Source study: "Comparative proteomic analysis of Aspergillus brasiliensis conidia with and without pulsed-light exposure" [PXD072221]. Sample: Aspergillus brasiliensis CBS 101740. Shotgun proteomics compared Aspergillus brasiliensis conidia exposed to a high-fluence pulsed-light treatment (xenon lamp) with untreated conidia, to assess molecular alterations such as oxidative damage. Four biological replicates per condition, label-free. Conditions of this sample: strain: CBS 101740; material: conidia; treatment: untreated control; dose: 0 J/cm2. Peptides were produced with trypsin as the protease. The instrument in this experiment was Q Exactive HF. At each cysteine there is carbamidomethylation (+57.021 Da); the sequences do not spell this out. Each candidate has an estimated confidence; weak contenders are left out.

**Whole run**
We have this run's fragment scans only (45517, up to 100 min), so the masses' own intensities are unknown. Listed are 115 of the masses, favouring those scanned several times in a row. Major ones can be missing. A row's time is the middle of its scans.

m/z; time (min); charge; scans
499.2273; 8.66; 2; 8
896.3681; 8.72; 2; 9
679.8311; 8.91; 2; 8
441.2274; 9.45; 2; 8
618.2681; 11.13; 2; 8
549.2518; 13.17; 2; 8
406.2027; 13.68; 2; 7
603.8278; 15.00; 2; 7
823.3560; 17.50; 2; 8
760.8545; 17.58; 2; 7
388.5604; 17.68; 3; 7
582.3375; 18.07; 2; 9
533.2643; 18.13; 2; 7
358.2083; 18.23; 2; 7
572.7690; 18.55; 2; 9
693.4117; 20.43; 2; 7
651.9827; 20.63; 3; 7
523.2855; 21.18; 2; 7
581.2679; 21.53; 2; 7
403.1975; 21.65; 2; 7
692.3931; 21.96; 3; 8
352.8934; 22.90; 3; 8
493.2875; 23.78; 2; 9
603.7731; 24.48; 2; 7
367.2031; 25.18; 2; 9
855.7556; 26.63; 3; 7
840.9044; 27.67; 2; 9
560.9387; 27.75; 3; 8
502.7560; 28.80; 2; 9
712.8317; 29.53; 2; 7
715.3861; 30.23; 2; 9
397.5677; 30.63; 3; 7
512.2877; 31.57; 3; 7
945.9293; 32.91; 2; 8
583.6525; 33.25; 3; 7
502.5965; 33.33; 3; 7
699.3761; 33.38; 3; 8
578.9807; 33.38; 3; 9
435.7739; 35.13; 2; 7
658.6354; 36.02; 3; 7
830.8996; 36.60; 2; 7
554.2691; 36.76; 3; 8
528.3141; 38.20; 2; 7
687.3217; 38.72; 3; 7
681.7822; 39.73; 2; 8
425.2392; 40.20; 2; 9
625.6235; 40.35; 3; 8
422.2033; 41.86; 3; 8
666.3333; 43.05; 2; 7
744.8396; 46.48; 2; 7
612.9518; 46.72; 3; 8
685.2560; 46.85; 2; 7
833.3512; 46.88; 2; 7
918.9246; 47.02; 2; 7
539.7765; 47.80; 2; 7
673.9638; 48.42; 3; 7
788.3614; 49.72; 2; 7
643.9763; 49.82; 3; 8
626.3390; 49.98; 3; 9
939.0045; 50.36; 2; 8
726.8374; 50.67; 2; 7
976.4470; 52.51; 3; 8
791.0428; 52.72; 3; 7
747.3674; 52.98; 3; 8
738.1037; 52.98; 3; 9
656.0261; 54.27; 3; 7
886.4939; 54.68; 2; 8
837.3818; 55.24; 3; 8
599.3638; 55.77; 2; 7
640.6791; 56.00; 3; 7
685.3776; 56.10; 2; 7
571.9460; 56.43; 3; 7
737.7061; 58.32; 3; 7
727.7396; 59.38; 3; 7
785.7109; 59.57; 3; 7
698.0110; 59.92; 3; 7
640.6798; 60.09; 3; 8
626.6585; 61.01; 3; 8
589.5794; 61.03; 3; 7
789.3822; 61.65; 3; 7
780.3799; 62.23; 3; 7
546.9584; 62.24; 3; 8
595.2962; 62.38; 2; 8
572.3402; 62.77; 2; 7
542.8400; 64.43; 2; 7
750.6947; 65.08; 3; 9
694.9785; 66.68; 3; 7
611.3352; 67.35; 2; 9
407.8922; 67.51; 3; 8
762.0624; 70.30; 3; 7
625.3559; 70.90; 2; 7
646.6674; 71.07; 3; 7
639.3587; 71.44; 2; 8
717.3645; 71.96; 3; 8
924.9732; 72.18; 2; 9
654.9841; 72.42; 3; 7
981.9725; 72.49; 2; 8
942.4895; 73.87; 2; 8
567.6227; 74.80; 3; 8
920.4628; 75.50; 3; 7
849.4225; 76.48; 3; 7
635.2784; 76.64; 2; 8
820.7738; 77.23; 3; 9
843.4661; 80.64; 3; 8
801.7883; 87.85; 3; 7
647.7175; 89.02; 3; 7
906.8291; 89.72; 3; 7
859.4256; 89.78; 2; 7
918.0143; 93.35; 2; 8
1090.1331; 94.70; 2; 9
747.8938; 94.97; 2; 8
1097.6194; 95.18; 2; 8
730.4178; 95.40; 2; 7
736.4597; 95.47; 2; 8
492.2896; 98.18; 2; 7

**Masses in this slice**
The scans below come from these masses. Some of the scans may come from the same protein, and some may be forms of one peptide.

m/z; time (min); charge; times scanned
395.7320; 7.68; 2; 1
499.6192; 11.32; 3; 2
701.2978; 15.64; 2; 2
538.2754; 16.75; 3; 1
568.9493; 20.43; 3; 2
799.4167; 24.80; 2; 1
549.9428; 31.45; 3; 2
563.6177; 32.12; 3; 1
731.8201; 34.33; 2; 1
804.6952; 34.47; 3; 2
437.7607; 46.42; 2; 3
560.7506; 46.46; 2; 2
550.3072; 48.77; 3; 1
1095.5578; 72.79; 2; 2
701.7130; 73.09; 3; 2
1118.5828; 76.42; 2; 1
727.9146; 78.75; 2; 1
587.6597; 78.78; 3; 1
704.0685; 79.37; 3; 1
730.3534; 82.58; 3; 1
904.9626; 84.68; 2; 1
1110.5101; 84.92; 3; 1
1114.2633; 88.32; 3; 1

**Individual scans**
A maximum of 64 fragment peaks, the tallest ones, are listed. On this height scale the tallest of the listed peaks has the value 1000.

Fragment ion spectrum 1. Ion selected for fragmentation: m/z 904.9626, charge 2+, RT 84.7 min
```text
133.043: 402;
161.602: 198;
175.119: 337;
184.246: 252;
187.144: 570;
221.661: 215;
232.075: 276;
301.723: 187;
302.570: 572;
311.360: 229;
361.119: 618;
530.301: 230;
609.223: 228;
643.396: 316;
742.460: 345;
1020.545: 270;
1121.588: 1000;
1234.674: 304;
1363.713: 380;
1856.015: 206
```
Peak labels: y1 +R at 175.119 | y4 +NQL at 530.301 | y5 +L at 643.396 | y6 +V at 742.460 | y8 +DY at 1020.545 | y9 +T at 1121.588 | y10 +I at 1234.674 | y11 +E at 1363.713 | a2 at 187.144 | internal CA at 232.075 | internal CAE at 361.119 | imm(C(cam)) at 133.043
Ranking:
* TICAEITDYVLNQLR [0.99]
Protein: Uncharacterized protein (ASPBRDRAFT_51720, A0A1L9UWX1)

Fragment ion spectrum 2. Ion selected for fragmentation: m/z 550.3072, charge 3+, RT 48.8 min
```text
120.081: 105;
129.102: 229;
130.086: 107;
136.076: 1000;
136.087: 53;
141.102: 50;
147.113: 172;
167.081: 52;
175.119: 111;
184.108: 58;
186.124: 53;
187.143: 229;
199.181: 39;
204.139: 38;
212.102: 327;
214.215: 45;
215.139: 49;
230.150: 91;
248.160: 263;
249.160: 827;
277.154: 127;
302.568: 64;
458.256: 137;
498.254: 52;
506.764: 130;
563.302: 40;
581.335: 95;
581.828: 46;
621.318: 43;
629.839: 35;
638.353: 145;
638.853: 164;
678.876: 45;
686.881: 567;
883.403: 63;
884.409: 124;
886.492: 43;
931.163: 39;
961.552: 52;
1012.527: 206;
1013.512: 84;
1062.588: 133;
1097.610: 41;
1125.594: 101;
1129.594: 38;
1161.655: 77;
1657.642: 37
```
Peak labels: y1 +K at 147.113 | y2 +T at 248.160 | y8 at 961.552 | y9 +T at 1062.588 | y10 +V at 1161.655 | y10++ at 581.335 | y11++ +N at 638.353 | y12++ +P at 686.881 | b2 +YI at 277.154 | b8++ at 458.256 | y1-H2O at 129.102 | y1-NH3 at 130.086 | y2-H2O at 230.150 | y11-NH3++ at 629.839 | a2 at 249.160 | internal PN-CO at 184.108 | internal IT-CO at 187.143 | internal PN at 212.102 | internal IT at 215.139 | imm(F) at 120.081 | imm(Y) at 136.076 | y11++ M+1 at 638.853
Ranking:
* YIPNVTARPFEITK [0.99]
Protein: Fatty acid synthase subunit beta (ASPBRDRAFT_194025, A0A1L9UV02)

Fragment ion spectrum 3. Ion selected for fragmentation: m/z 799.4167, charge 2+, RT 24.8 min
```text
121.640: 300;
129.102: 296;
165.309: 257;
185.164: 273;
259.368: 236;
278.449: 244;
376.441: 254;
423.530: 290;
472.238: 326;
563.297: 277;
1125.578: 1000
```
Peak labels: y10 at 1125.578 | y10++ at 563.297 | b4 at 472.238
Ranking:
* KDEVPMQVHLASSR with an M+1 precursor [0.60]
* anything else [0.40]
Protein: Fatty acid synthase subunit beta (ASPBRDRAFT_194025, A0A1L9UV02), if the peptide is right

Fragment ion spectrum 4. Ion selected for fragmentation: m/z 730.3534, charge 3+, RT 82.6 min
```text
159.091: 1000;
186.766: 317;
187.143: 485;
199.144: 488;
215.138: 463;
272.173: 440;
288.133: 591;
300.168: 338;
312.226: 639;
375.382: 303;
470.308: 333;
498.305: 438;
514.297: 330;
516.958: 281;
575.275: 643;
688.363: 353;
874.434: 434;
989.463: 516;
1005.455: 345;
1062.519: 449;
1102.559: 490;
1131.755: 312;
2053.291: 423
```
Peak labels: y5 at 575.275 | y6 +I at 688.363 | y7 +W at 874.434 | y8 +D at 989.463 | y9 +I at 1102.559 | imm(W) at 159.091
Ranking:
* LSNEDWDKVIDWINENAK [0.90]
Protein: Uncharacterized protein (ASPBRDRAFT_51720, A0A1L9UWX1)

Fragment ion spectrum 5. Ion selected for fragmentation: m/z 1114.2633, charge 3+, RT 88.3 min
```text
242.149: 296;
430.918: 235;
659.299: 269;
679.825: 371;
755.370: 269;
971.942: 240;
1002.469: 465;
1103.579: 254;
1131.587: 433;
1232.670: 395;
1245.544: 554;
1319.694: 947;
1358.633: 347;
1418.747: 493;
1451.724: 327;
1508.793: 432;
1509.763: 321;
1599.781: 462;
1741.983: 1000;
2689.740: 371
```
Peak labels: y12 at 1232.670 | y13 +S at 1319.694 | y14 +V at 1418.747 | y17 +PLL at 1741.983 | b7 at 659.299 | b10 +ITE at 1002.469 | b12 +EN at 1245.544 | b13 +I at 1358.633 | b13++ at 679.825 | b15 +LQ at 1599.781 | internal LQ at 242.149
Ranking:
* SGGVKDDITEENILQPLLVSTSAIELAAETVK [0.90]
Protein: T-complex protein 1 subunit delta (ASPBRDRAFT_116830, A0A1L9UVB0)

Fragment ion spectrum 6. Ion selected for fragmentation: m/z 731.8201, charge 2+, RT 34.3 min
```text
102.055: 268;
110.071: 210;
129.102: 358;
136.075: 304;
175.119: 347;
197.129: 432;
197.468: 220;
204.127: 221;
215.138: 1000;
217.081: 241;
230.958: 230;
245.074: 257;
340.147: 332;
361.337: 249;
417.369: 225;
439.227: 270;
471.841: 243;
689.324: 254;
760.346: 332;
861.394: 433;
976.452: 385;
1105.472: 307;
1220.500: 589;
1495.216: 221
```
Peak labels: y1 +R at 175.119 | y3 +TY at 439.227 | y5 +SY at 689.324 | y6 +A at 760.346 | y7 +T at 861.394 | y8 +D at 976.452 | y9 +E at 1105.472 | y10 +D at 1220.500 | b3-H2O at 340.147 | a1 at 102.055 | a2 at 215.138 | internal DT at 217.081 | internal DE at 245.074 | imm(Y) at 136.075
Ranking:
* EIDEDTASYTYR [0.99]
Protein: Fatty acid synthase subunit beta (ASPBRDRAFT_194025, A0A1L9UV02)

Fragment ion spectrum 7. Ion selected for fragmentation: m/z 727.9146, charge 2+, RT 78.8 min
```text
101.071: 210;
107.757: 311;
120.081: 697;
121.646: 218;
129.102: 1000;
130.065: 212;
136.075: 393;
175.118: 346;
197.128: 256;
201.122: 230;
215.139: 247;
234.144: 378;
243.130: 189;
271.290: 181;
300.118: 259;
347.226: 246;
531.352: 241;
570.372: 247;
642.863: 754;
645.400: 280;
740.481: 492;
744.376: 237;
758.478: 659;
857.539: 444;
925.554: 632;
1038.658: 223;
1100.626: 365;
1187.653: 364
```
Peak labels: y2 +SK at 234.144 | y3 +L at 347.226 | y5 +AL at 531.352 | y6 +N at 645.400 | y7 +L at 758.478 | y8 +V at 857.539 | y10 +DQ at 1100.626 | y11 +S at 1187.653 | y12++ +P at 642.863 | y1-H2O at 129.102 | y7-H2O at 740.481 | internal LS at 201.122 | internal PSD at 300.118 | imm(Q) at 101.071
Ranking:
* LGPSDQVLNALLSK [0.99]
Protein: Uncharacterized protein (ASPBRDRAFT_51720, A0A1L9UWX1)

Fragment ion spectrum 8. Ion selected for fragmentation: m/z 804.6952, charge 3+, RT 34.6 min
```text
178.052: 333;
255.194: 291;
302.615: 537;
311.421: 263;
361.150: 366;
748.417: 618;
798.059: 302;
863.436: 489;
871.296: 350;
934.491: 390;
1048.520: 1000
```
Peak labels: y7 at 748.417 | y8 +D at 863.436 | y9 +A at 934.491 | y10 +N at 1048.520 | b7-NH3 at 871.296
Ranking:
* QNYM[+15.9949]SM[+15.9949]TFETVNADGSIKSEK [0.60]
* anything else [0.40]
Protein: Fatty acid synthase subunit beta (ASPBRDRAFT_194025, A0A1L9UV02), if the peptide is right

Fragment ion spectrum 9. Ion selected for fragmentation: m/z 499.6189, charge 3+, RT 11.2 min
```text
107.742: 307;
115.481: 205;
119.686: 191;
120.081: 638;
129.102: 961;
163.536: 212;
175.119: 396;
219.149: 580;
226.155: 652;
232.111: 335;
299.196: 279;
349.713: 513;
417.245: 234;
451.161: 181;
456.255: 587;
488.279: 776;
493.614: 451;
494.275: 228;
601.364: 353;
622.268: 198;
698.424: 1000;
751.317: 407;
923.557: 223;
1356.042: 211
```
Peak labels: y1 +R at 175.119 | y3 +LE at 417.245 | y4 +A at 488.279 | y5 +I at 601.364 | y6 +P at 698.424 | y6++ at 349.713 | y8 +PK at 923.557 | prec-H2O+++ at 493.614
Ranking:
* QTESKPKPIALER [0.99]
Protein: Fatty acid synthase subunit beta (ASPBRDRAFT_194025, A0A1L9UV02)

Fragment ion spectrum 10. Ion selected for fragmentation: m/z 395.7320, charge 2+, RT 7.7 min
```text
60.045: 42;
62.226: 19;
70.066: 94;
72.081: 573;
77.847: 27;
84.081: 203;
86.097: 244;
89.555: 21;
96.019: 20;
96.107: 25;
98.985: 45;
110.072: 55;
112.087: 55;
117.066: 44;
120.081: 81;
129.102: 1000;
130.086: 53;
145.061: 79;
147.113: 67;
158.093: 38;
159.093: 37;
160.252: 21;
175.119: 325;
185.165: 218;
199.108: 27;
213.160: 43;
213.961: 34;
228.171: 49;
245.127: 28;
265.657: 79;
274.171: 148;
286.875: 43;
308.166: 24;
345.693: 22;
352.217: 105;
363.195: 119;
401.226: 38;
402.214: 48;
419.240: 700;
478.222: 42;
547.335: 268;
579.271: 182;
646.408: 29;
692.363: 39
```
Peak labels: y1 +R at 175.119 | y3 +PF at 419.240 | y4 +K at 547.335 | y4++ at 274.171 | y5 +V at 646.408 | y6++ +G at 352.217 | b2 +SG at 145.061 | y1-NH3 at 158.093 | y3-NH3 at 402.214 | y4-NH3++ at 265.657 | a1 at 60.045 | a2 at 117.066 | internal VK at 228.171 | internal PF at 245.127 | imm(P) at 70.066 | imm(V) at 72.081 | imm(K-NH3) at 84.081 | imm(R-NH3) at 112.087 | imm(F) at 120.081
Ranking:
* SGVKPFR [0.95]
Protein: Fatty acid synthase subunit beta (ASPBRDRAFT_194025, A0A1L9UV02)

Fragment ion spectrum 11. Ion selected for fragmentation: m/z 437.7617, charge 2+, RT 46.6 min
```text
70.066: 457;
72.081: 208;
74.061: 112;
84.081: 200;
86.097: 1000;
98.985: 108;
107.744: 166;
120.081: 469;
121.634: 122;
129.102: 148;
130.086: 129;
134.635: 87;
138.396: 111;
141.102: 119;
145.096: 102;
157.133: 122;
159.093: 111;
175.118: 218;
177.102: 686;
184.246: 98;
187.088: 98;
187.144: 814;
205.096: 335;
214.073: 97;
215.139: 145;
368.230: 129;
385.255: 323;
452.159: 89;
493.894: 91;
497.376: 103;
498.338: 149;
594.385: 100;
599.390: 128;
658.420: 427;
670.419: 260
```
Peak labels: y1 +R at 175.118 | y3 +PL at 385.255 | y4 +I at 498.338 | y5 +T at 599.390 | y6 +A at 670.419 | b2 +GF at 205.096 | y3-NH3 at 368.230 | b2-H2O at 187.088 | a2 at 177.102 | internal TI-CO at 187.144 | internal TI at 215.139 | imm(P) at 70.066 | imm(T) at 74.061 | imm(L/I) at 86.097 | imm(F) at 120.081
Ranking:
* GFATIPLR [0.99]
Protein: Fatty acid synthase subunit beta (ASPBRDRAFT_194025, A0A1L9UV02)

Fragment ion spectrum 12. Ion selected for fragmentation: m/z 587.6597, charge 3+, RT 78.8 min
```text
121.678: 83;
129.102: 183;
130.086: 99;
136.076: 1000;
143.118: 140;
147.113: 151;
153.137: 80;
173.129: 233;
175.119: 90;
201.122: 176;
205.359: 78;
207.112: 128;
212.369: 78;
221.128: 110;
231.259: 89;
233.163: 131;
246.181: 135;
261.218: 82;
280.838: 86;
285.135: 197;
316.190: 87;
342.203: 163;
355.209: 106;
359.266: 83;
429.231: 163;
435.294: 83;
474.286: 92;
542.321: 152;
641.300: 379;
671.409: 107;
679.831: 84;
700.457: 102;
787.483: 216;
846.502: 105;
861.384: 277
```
Peak labels: y1 +K at 147.113 | y2 +V at 246.181 | y3 +I at 359.266 | y4 +D at 474.286 | y6 +II at 700.457 | y7 +S at 787.483 | b2 +HF at 285.135 | b5 +IEN at 641.300 | b7 +YG at 861.384 | y1-H2O at 129.102 | y1-NH3 at 130.086 | internal LS-CO at 173.129 | internal LS at 201.122 | internal IID at 342.203 | internal SIID at 429.231 | imm(Y) at 136.076
Ranking:
* HFIENYGLSIIDIVK [0.99]
Protein: Fatty acid synthase subunit beta (ASPBRDRAFT_194025, A0A1L9UV02)

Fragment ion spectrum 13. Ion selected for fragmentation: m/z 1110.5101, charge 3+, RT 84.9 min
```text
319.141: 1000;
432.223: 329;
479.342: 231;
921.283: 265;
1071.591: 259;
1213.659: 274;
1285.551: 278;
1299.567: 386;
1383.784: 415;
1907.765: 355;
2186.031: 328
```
Peak labels: y10 at 1299.567 | b3 +NGF at 319.141 | b4 +L at 432.223
Ranking:
* NGFLVEVGDTDAVAQHLFDLCTDDDLYER with an M+2 precursor [0.45]
* NGFLVEVGDTDAVAQ[+0.9840]HLFDLCTDDDLYER with an M+1 precursor [0.15]
* anything else [0.40]
Protein: Uncharacterized protein (ASPBRDRAFT_51720, A0A1L9UWX1), if the peptide is right

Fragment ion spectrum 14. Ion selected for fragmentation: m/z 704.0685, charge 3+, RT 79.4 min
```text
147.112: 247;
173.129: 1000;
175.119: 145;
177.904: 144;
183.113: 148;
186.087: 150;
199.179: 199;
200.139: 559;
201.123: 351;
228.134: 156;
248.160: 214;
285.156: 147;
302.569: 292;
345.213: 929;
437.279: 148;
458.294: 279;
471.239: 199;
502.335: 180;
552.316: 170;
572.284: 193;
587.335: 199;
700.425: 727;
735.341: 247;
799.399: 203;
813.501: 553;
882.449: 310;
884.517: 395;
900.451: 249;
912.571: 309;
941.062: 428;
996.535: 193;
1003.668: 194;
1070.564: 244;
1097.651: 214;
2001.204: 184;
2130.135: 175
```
Peak labels: y1 +K at 147.112 | y2 +T at 248.160 | y3 +P at 345.213 | y4 +L at 458.294 | y5 +E at 587.335 | y6 +L at 700.425 | y7 +L at 813.501 | y8 +V at 912.571 | y10 +GQ at 1097.651 | b2 +TV at 201.123 | b5 +FSH at 572.284 | b7 +VQ at 799.399 | b8 +T at 900.451 | b10 +IG at 1070.564 | b2-H2O at 183.113 | b8-H2O at 882.449 | a2 at 173.129 | internal GQ at 186.087 | internal VQ-CO at 200.139 | internal VQ at 228.134 | internal GQV at 285.156
Ranking:
* TVFSHVQTIGQVLLELPTK [0.99]
Protein: Fatty acid synthase subunit beta (ASPBRDRAFT_194025, A0A1L9UV02)

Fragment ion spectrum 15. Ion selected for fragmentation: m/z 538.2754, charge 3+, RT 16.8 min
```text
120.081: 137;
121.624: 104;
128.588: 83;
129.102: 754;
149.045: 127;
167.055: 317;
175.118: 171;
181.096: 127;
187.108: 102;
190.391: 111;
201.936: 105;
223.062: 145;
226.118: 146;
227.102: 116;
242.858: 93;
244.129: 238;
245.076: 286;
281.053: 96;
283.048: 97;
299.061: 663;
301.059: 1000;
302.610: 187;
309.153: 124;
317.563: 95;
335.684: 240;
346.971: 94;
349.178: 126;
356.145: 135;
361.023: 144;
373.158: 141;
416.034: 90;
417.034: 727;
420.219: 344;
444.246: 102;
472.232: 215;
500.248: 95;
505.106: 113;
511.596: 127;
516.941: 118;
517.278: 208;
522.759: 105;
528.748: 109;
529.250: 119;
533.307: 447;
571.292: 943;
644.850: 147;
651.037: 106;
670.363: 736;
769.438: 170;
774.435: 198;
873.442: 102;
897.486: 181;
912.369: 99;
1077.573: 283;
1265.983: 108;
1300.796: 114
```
Peak labels: y1 +R at 175.118 | y3 +SS at 349.178 | y4 +A at 420.219 | y5 +L at 533.307 | y6 +H at 670.363 | y6++ at 335.684 | y7 +V at 769.438 | y8 +Q at 897.486 | y9++ +M[+15.9949] at 522.759 | y10++ +P at 571.292 | b2 +KD at 244.129 | b4 +EV at 472.232 | y10-CH4SO at 1077.573 | b2-H2O at 226.118 | b2-NH3 at 227.102 | b3-NH3 at 356.145 | a4 at 444.246 | prec-CH4SO+++ at 516.941 | prec-CH4SO+++ M+1 at 517.278
Ranking:
* KDEVPM[+15.9949]QVHLASSR [0.99]
Protein: Fatty acid synthase subunit beta (ASPBRDRAFT_194025, A0A1L9UV02)

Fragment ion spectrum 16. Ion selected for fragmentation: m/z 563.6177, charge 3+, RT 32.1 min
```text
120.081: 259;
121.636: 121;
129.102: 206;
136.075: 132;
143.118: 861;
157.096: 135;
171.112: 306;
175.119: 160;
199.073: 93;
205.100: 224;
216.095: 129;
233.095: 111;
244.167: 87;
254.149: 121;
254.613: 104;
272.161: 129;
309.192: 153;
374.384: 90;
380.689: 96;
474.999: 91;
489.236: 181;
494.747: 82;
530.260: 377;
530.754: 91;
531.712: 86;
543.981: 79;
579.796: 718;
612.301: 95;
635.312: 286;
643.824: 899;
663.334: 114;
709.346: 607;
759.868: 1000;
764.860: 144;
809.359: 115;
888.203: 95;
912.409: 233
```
Peak labels: y1 +R at 175.119 | y4 +EQG at 489.236 | y6++ +RD at 380.689 | y8++ +VE at 494.747 | y9++ +A at 530.260 | y10++ +V at 579.796 | y11++ +Q at 643.824 | y12++ +M at 709.346 | y13++ +T at 759.868 | b2 +GL at 171.112 | b3 +T at 272.161 | y11-NH3++ at 635.312 | b3-H2O at 254.149 | a2 at 143.118 | a3 at 244.167 | internal TM-CO at 205.100 | internal TM at 233.095
Ranking:
* GLTMQVAVERDEQGR [0.99]
Protein: Fatty acid synthase subunit beta (ASPBRDRAFT_194025, A0A1L9UV02)

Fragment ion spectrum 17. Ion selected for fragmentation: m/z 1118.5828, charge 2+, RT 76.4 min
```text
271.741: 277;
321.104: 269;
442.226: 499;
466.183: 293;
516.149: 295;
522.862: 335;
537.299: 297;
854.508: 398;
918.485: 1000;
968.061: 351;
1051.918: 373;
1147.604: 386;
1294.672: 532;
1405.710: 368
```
Peak labels: y8 at 918.485 | y10 +TQ at 1147.604 | y11 +F at 1294.672 | b5 at 442.226 | y12-NH3 at 1405.710 | b6-H2O at 537.299
Ranking:
* SPSGLLSATQFTQPALTLM[+15.9949]EK [0.60]
* anything else [0.40]
Protein: Fatty acid synthase subunit beta (ASPBRDRAFT_194025, A0A1L9UV02), if the peptide is right

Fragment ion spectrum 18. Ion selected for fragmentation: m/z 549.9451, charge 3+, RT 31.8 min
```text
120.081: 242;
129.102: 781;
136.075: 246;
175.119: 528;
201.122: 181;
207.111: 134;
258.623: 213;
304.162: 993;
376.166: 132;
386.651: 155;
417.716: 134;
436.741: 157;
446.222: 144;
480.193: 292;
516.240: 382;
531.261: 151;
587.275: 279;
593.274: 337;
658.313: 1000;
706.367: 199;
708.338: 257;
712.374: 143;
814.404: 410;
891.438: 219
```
Peak labels: y1 +R at 175.119 | y2 +E at 304.162 | y4 +PD at 516.240 | y4++ at 258.623 | y5 +A at 587.275 | y6 +A at 658.313 | y8 +GV at 814.404 | b4 at 480.193 | b5 +I at 593.274 | b6 +L at 706.367 | b7++ +Q at 417.716 | b8 +G at 891.438 | b8++ at 446.222
Ranking:
* NNHNILQGVAAPDER [0.99]
Protein: Uncharacterized protein (ASPBRDRAFT_51720, A0A1L9UWX1)

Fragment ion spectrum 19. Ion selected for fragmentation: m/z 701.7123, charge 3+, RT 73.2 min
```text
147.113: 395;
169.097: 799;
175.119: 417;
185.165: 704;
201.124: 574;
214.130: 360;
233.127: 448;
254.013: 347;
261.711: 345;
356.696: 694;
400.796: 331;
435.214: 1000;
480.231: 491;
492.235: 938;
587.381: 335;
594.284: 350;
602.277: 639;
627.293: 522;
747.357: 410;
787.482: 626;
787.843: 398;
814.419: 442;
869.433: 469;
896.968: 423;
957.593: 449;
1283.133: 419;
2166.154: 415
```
Against scan 12, the neutral mass is about 342.16 Da heavier. Shared peaks include scan 12's y1 and y7. Moved by the same mass: scan 12's b2 to 627.293 (b5 here).
Peak labels: y1 +K at 147.113 | y5 at 587.381 | y7 +SI at 787.482 | y9 +GL at 957.593 | b4 at 480.231 | b5 +F at 627.293 | b7 +IE at 869.433 | b7++ at 435.214 | b8++ +N at 492.235 | b10++ +YG at 602.277 | internal LS at 201.124
Ranking:
* ADRHFIENYGLSIIDIVK [0.99]
Protein: Fatty acid synthase subunit beta (ASPBRDRAFT_194025, A0A1L9UV02)

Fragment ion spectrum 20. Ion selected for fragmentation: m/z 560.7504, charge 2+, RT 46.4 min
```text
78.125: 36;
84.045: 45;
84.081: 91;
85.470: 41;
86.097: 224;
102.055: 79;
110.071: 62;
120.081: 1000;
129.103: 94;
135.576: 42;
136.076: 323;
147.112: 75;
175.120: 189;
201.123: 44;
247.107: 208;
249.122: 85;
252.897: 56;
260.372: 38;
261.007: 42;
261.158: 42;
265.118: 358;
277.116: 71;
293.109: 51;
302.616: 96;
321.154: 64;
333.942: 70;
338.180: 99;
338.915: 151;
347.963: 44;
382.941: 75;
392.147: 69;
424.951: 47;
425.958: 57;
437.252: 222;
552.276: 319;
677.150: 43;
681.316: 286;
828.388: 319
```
Peak labels: y1 +R at 175.120 | y2 +Y at 338.180 | y3 +V at 437.252 | y4 +D at 552.276 | y5 +E at 681.316 | y6 +F at 828.388 | b2 +EY at 293.109 | y2-NH3 at 321.154 | a1 at 102.055 | a2 at 265.118 | internal FE-CO at 249.122 | internal FE at 277.116 | internal FED at 392.147 | imm(E-H2O) at 84.045 | imm(F) at 120.081 | imm(Y) at 136.076
Ranking:
* EYFEDVYR [0.99]
Protein: Fatty acid synthase subunit beta (ASPBRDRAFT_194025, A0A1L9UV02)

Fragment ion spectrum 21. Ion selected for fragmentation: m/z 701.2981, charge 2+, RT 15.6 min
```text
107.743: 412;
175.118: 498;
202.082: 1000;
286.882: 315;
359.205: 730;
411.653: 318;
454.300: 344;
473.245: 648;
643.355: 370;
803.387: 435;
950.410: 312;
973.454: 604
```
Peak labels: y1 +R at 175.118 | y3 +PS at 359.205 | y4 +N at 473.245 | y6 +AV at 643.355 | y7 +C at 803.387 | y8 +M[+15.9949] at 950.410 | b2 +SN at 202.082 | y9-CH4SO at 973.454
Ranking:
* SNYSM[+15.9949]CAVNPSR [0.99]
Protein: Fatty acid synthase subunit beta (ASPBRDRAFT_194025, A0A1L9UV02)

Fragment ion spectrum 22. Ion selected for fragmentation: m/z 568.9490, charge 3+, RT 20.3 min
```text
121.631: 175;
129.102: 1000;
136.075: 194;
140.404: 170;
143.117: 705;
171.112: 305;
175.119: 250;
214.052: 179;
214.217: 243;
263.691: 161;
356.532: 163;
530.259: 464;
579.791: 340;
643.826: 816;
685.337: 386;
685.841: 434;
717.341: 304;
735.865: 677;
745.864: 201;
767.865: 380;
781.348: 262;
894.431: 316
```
Compared with scan 16, the neutral mass is about 15.99 Da heavier. The peaks in common include that scan's b2, y1, y9++, y10++ and y11++. Shifted by that mass, divided by the ion's charge: that scan's y12++ to 717.341, y13++ to 767.865.
Peak labels: y1 +R at 175.119 | y9++ at 530.259 | y10++ +V at 579.791 | y11++ +Q at 643.826 | y12++ +M[+15.9949] at 717.341 | y13++ +T at 767.865 | b2 +GL at 171.112 | y12-CH4SO++ at 685.337 | y13-CH4SO++ at 735.865 | a2 at 143.117 | y12-CH4SO++ M+1 at 685.841
Ranking:
* GLTM[+15.9949]QVAVERDEQGR [0.90]
Protein: Fatty acid synthase subunit beta (ASPBRDRAFT_194025, A0A1L9UV02)

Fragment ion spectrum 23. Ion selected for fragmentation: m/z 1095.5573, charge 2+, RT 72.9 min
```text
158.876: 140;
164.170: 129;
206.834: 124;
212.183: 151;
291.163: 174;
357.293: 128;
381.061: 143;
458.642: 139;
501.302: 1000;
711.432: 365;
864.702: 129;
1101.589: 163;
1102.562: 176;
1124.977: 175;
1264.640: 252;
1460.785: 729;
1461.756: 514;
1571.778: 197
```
Peak labels: y3 +SGK at 291.163 | y5 +PL at 501.302 | y7 +PI at 711.432 | y10 +FEN at 1101.589 | y11 +Y at 1264.640 | y13 +PV at 1460.785 | y14-NH3 at 1571.778
Ranking:
* NGTSIEQPVYFENPIPLSGK [0.90]
Protein: Fatty acid synthase subunit beta (ASPBRDRAFT_194025, A0A1L9UV02)

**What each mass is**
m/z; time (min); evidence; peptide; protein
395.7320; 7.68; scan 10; SGVKPFR; Fatty acid synthase subunit beta (A0A1L9UV02)
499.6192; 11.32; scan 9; QTESKPKPIALER; Fatty acid synthase subunit beta (A0A1L9UV02)
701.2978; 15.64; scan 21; SNYSM[+15.9949]CAVNPSR; Fatty acid synthase subunit beta (A0A1L9UV02)
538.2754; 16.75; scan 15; KDEVPM[+15.9949]QVHLASSR; Fatty acid synthase subunit beta (A0A1L9UV02)
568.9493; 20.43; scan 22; GLTM[+15.9949]QVAVERDEQGR; Fatty acid synthase subunit beta (A0A1L9UV02)
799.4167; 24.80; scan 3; KDEVPMQVHLASSR with an M+1 precursor (uncertain); Fatty acid synthase subunit beta (A0A1L9UV02), if the peptide is right
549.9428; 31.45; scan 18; NNHNILQGVAAPDER; Uncharacterized protein (A0A1L9UWX1)
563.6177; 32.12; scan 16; GLTMQVAVERDEQGR; Fatty acid synthase subunit beta (A0A1L9UV02)
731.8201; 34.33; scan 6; EIDEDTASYTYR; Fatty acid synthase subunit beta (A0A1L9UV02)
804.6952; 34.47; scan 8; QNYM[+15.9949]SM[+15.9949]TFETVNADGSIKSEK (uncertain); Fatty acid synthase subunit beta (A0A1L9UV02), if the peptide is right
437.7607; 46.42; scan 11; GFATIPLR; Fatty acid synthase subunit beta (A0A1L9UV02)
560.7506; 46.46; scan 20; EYFEDVYR; Fatty acid synthase subunit beta (A0A1L9UV02)
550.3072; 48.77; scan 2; YIPNVTARPFEITK; Fatty acid synthase subunit beta (A0A1L9UV02)
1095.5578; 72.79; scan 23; NGTSIEQPVYFENPIPLSGK; Fatty acid synthase subunit beta (A0A1L9UV02)
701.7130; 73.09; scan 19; ADRHFIENYGLSIIDIVK; Fatty acid synthase subunit beta (A0A1L9UV02)
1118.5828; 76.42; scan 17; SPSGLLSATQFTQPALTLM[+15.9949]EK (uncertain); Fatty acid synthase subunit beta (A0A1L9UV02), if the peptide is right
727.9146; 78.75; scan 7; LGPSDQVLNALLSK; Uncharacterized protein (A0A1L9UWX1)
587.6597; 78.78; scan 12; HFIENYGLSIIDIVK; Fatty acid synthase subunit beta (A0A1L9UV02)
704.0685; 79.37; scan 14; TVFSHVQTIGQVLLELPTK; Fatty acid synthase subunit beta (A0A1L9UV02)
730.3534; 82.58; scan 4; LSNEDWDKVIDWINENAK; Uncharacterized protein (A0A1L9UWX1)
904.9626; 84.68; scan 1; TICAEITDYVLNQLR; Uncharacterized protein (A0A1L9UWX1)
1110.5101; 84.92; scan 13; NGFLVEVGDTDAVAQHLFDLCTDDDLYER with an M+2 precursor (only a guess); Uncharacterized protein (A0A1L9UWX1), if the peptide is right
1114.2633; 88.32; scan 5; SGGVKDDITEENILQPLLVSTSAIELAAETVK; T-complex protein 1 subunit delta (A0A1L9UVB0)

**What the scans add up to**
- Scans 1, 4, 7 and 18: 4 peptides of Uncharacterized protein (ASPBRDRAFT_51720, A0A1L9UWX1). These scans cover residues 77-91, 279-311 and 550-563 of its 701 residues. Scan 13 may belong here too.
- Scans 2, 6, 9, 10, 11, 12, 14, 15, 16, 19, 20, 21, 22 and 23: 13 peptides of Fatty acid synthase subunit beta (ASPBRDRAFT_194025, A0A1L9UV02). These scans cover residues 1449-1462, 1501-1519, 1546-1565, 1721-1738, 1782-1793, 1863-1889, 1978-1998, 2011-2017 and 2038-2059 of its 2088 residues. Scans 3, 8 and 17 may belong here too.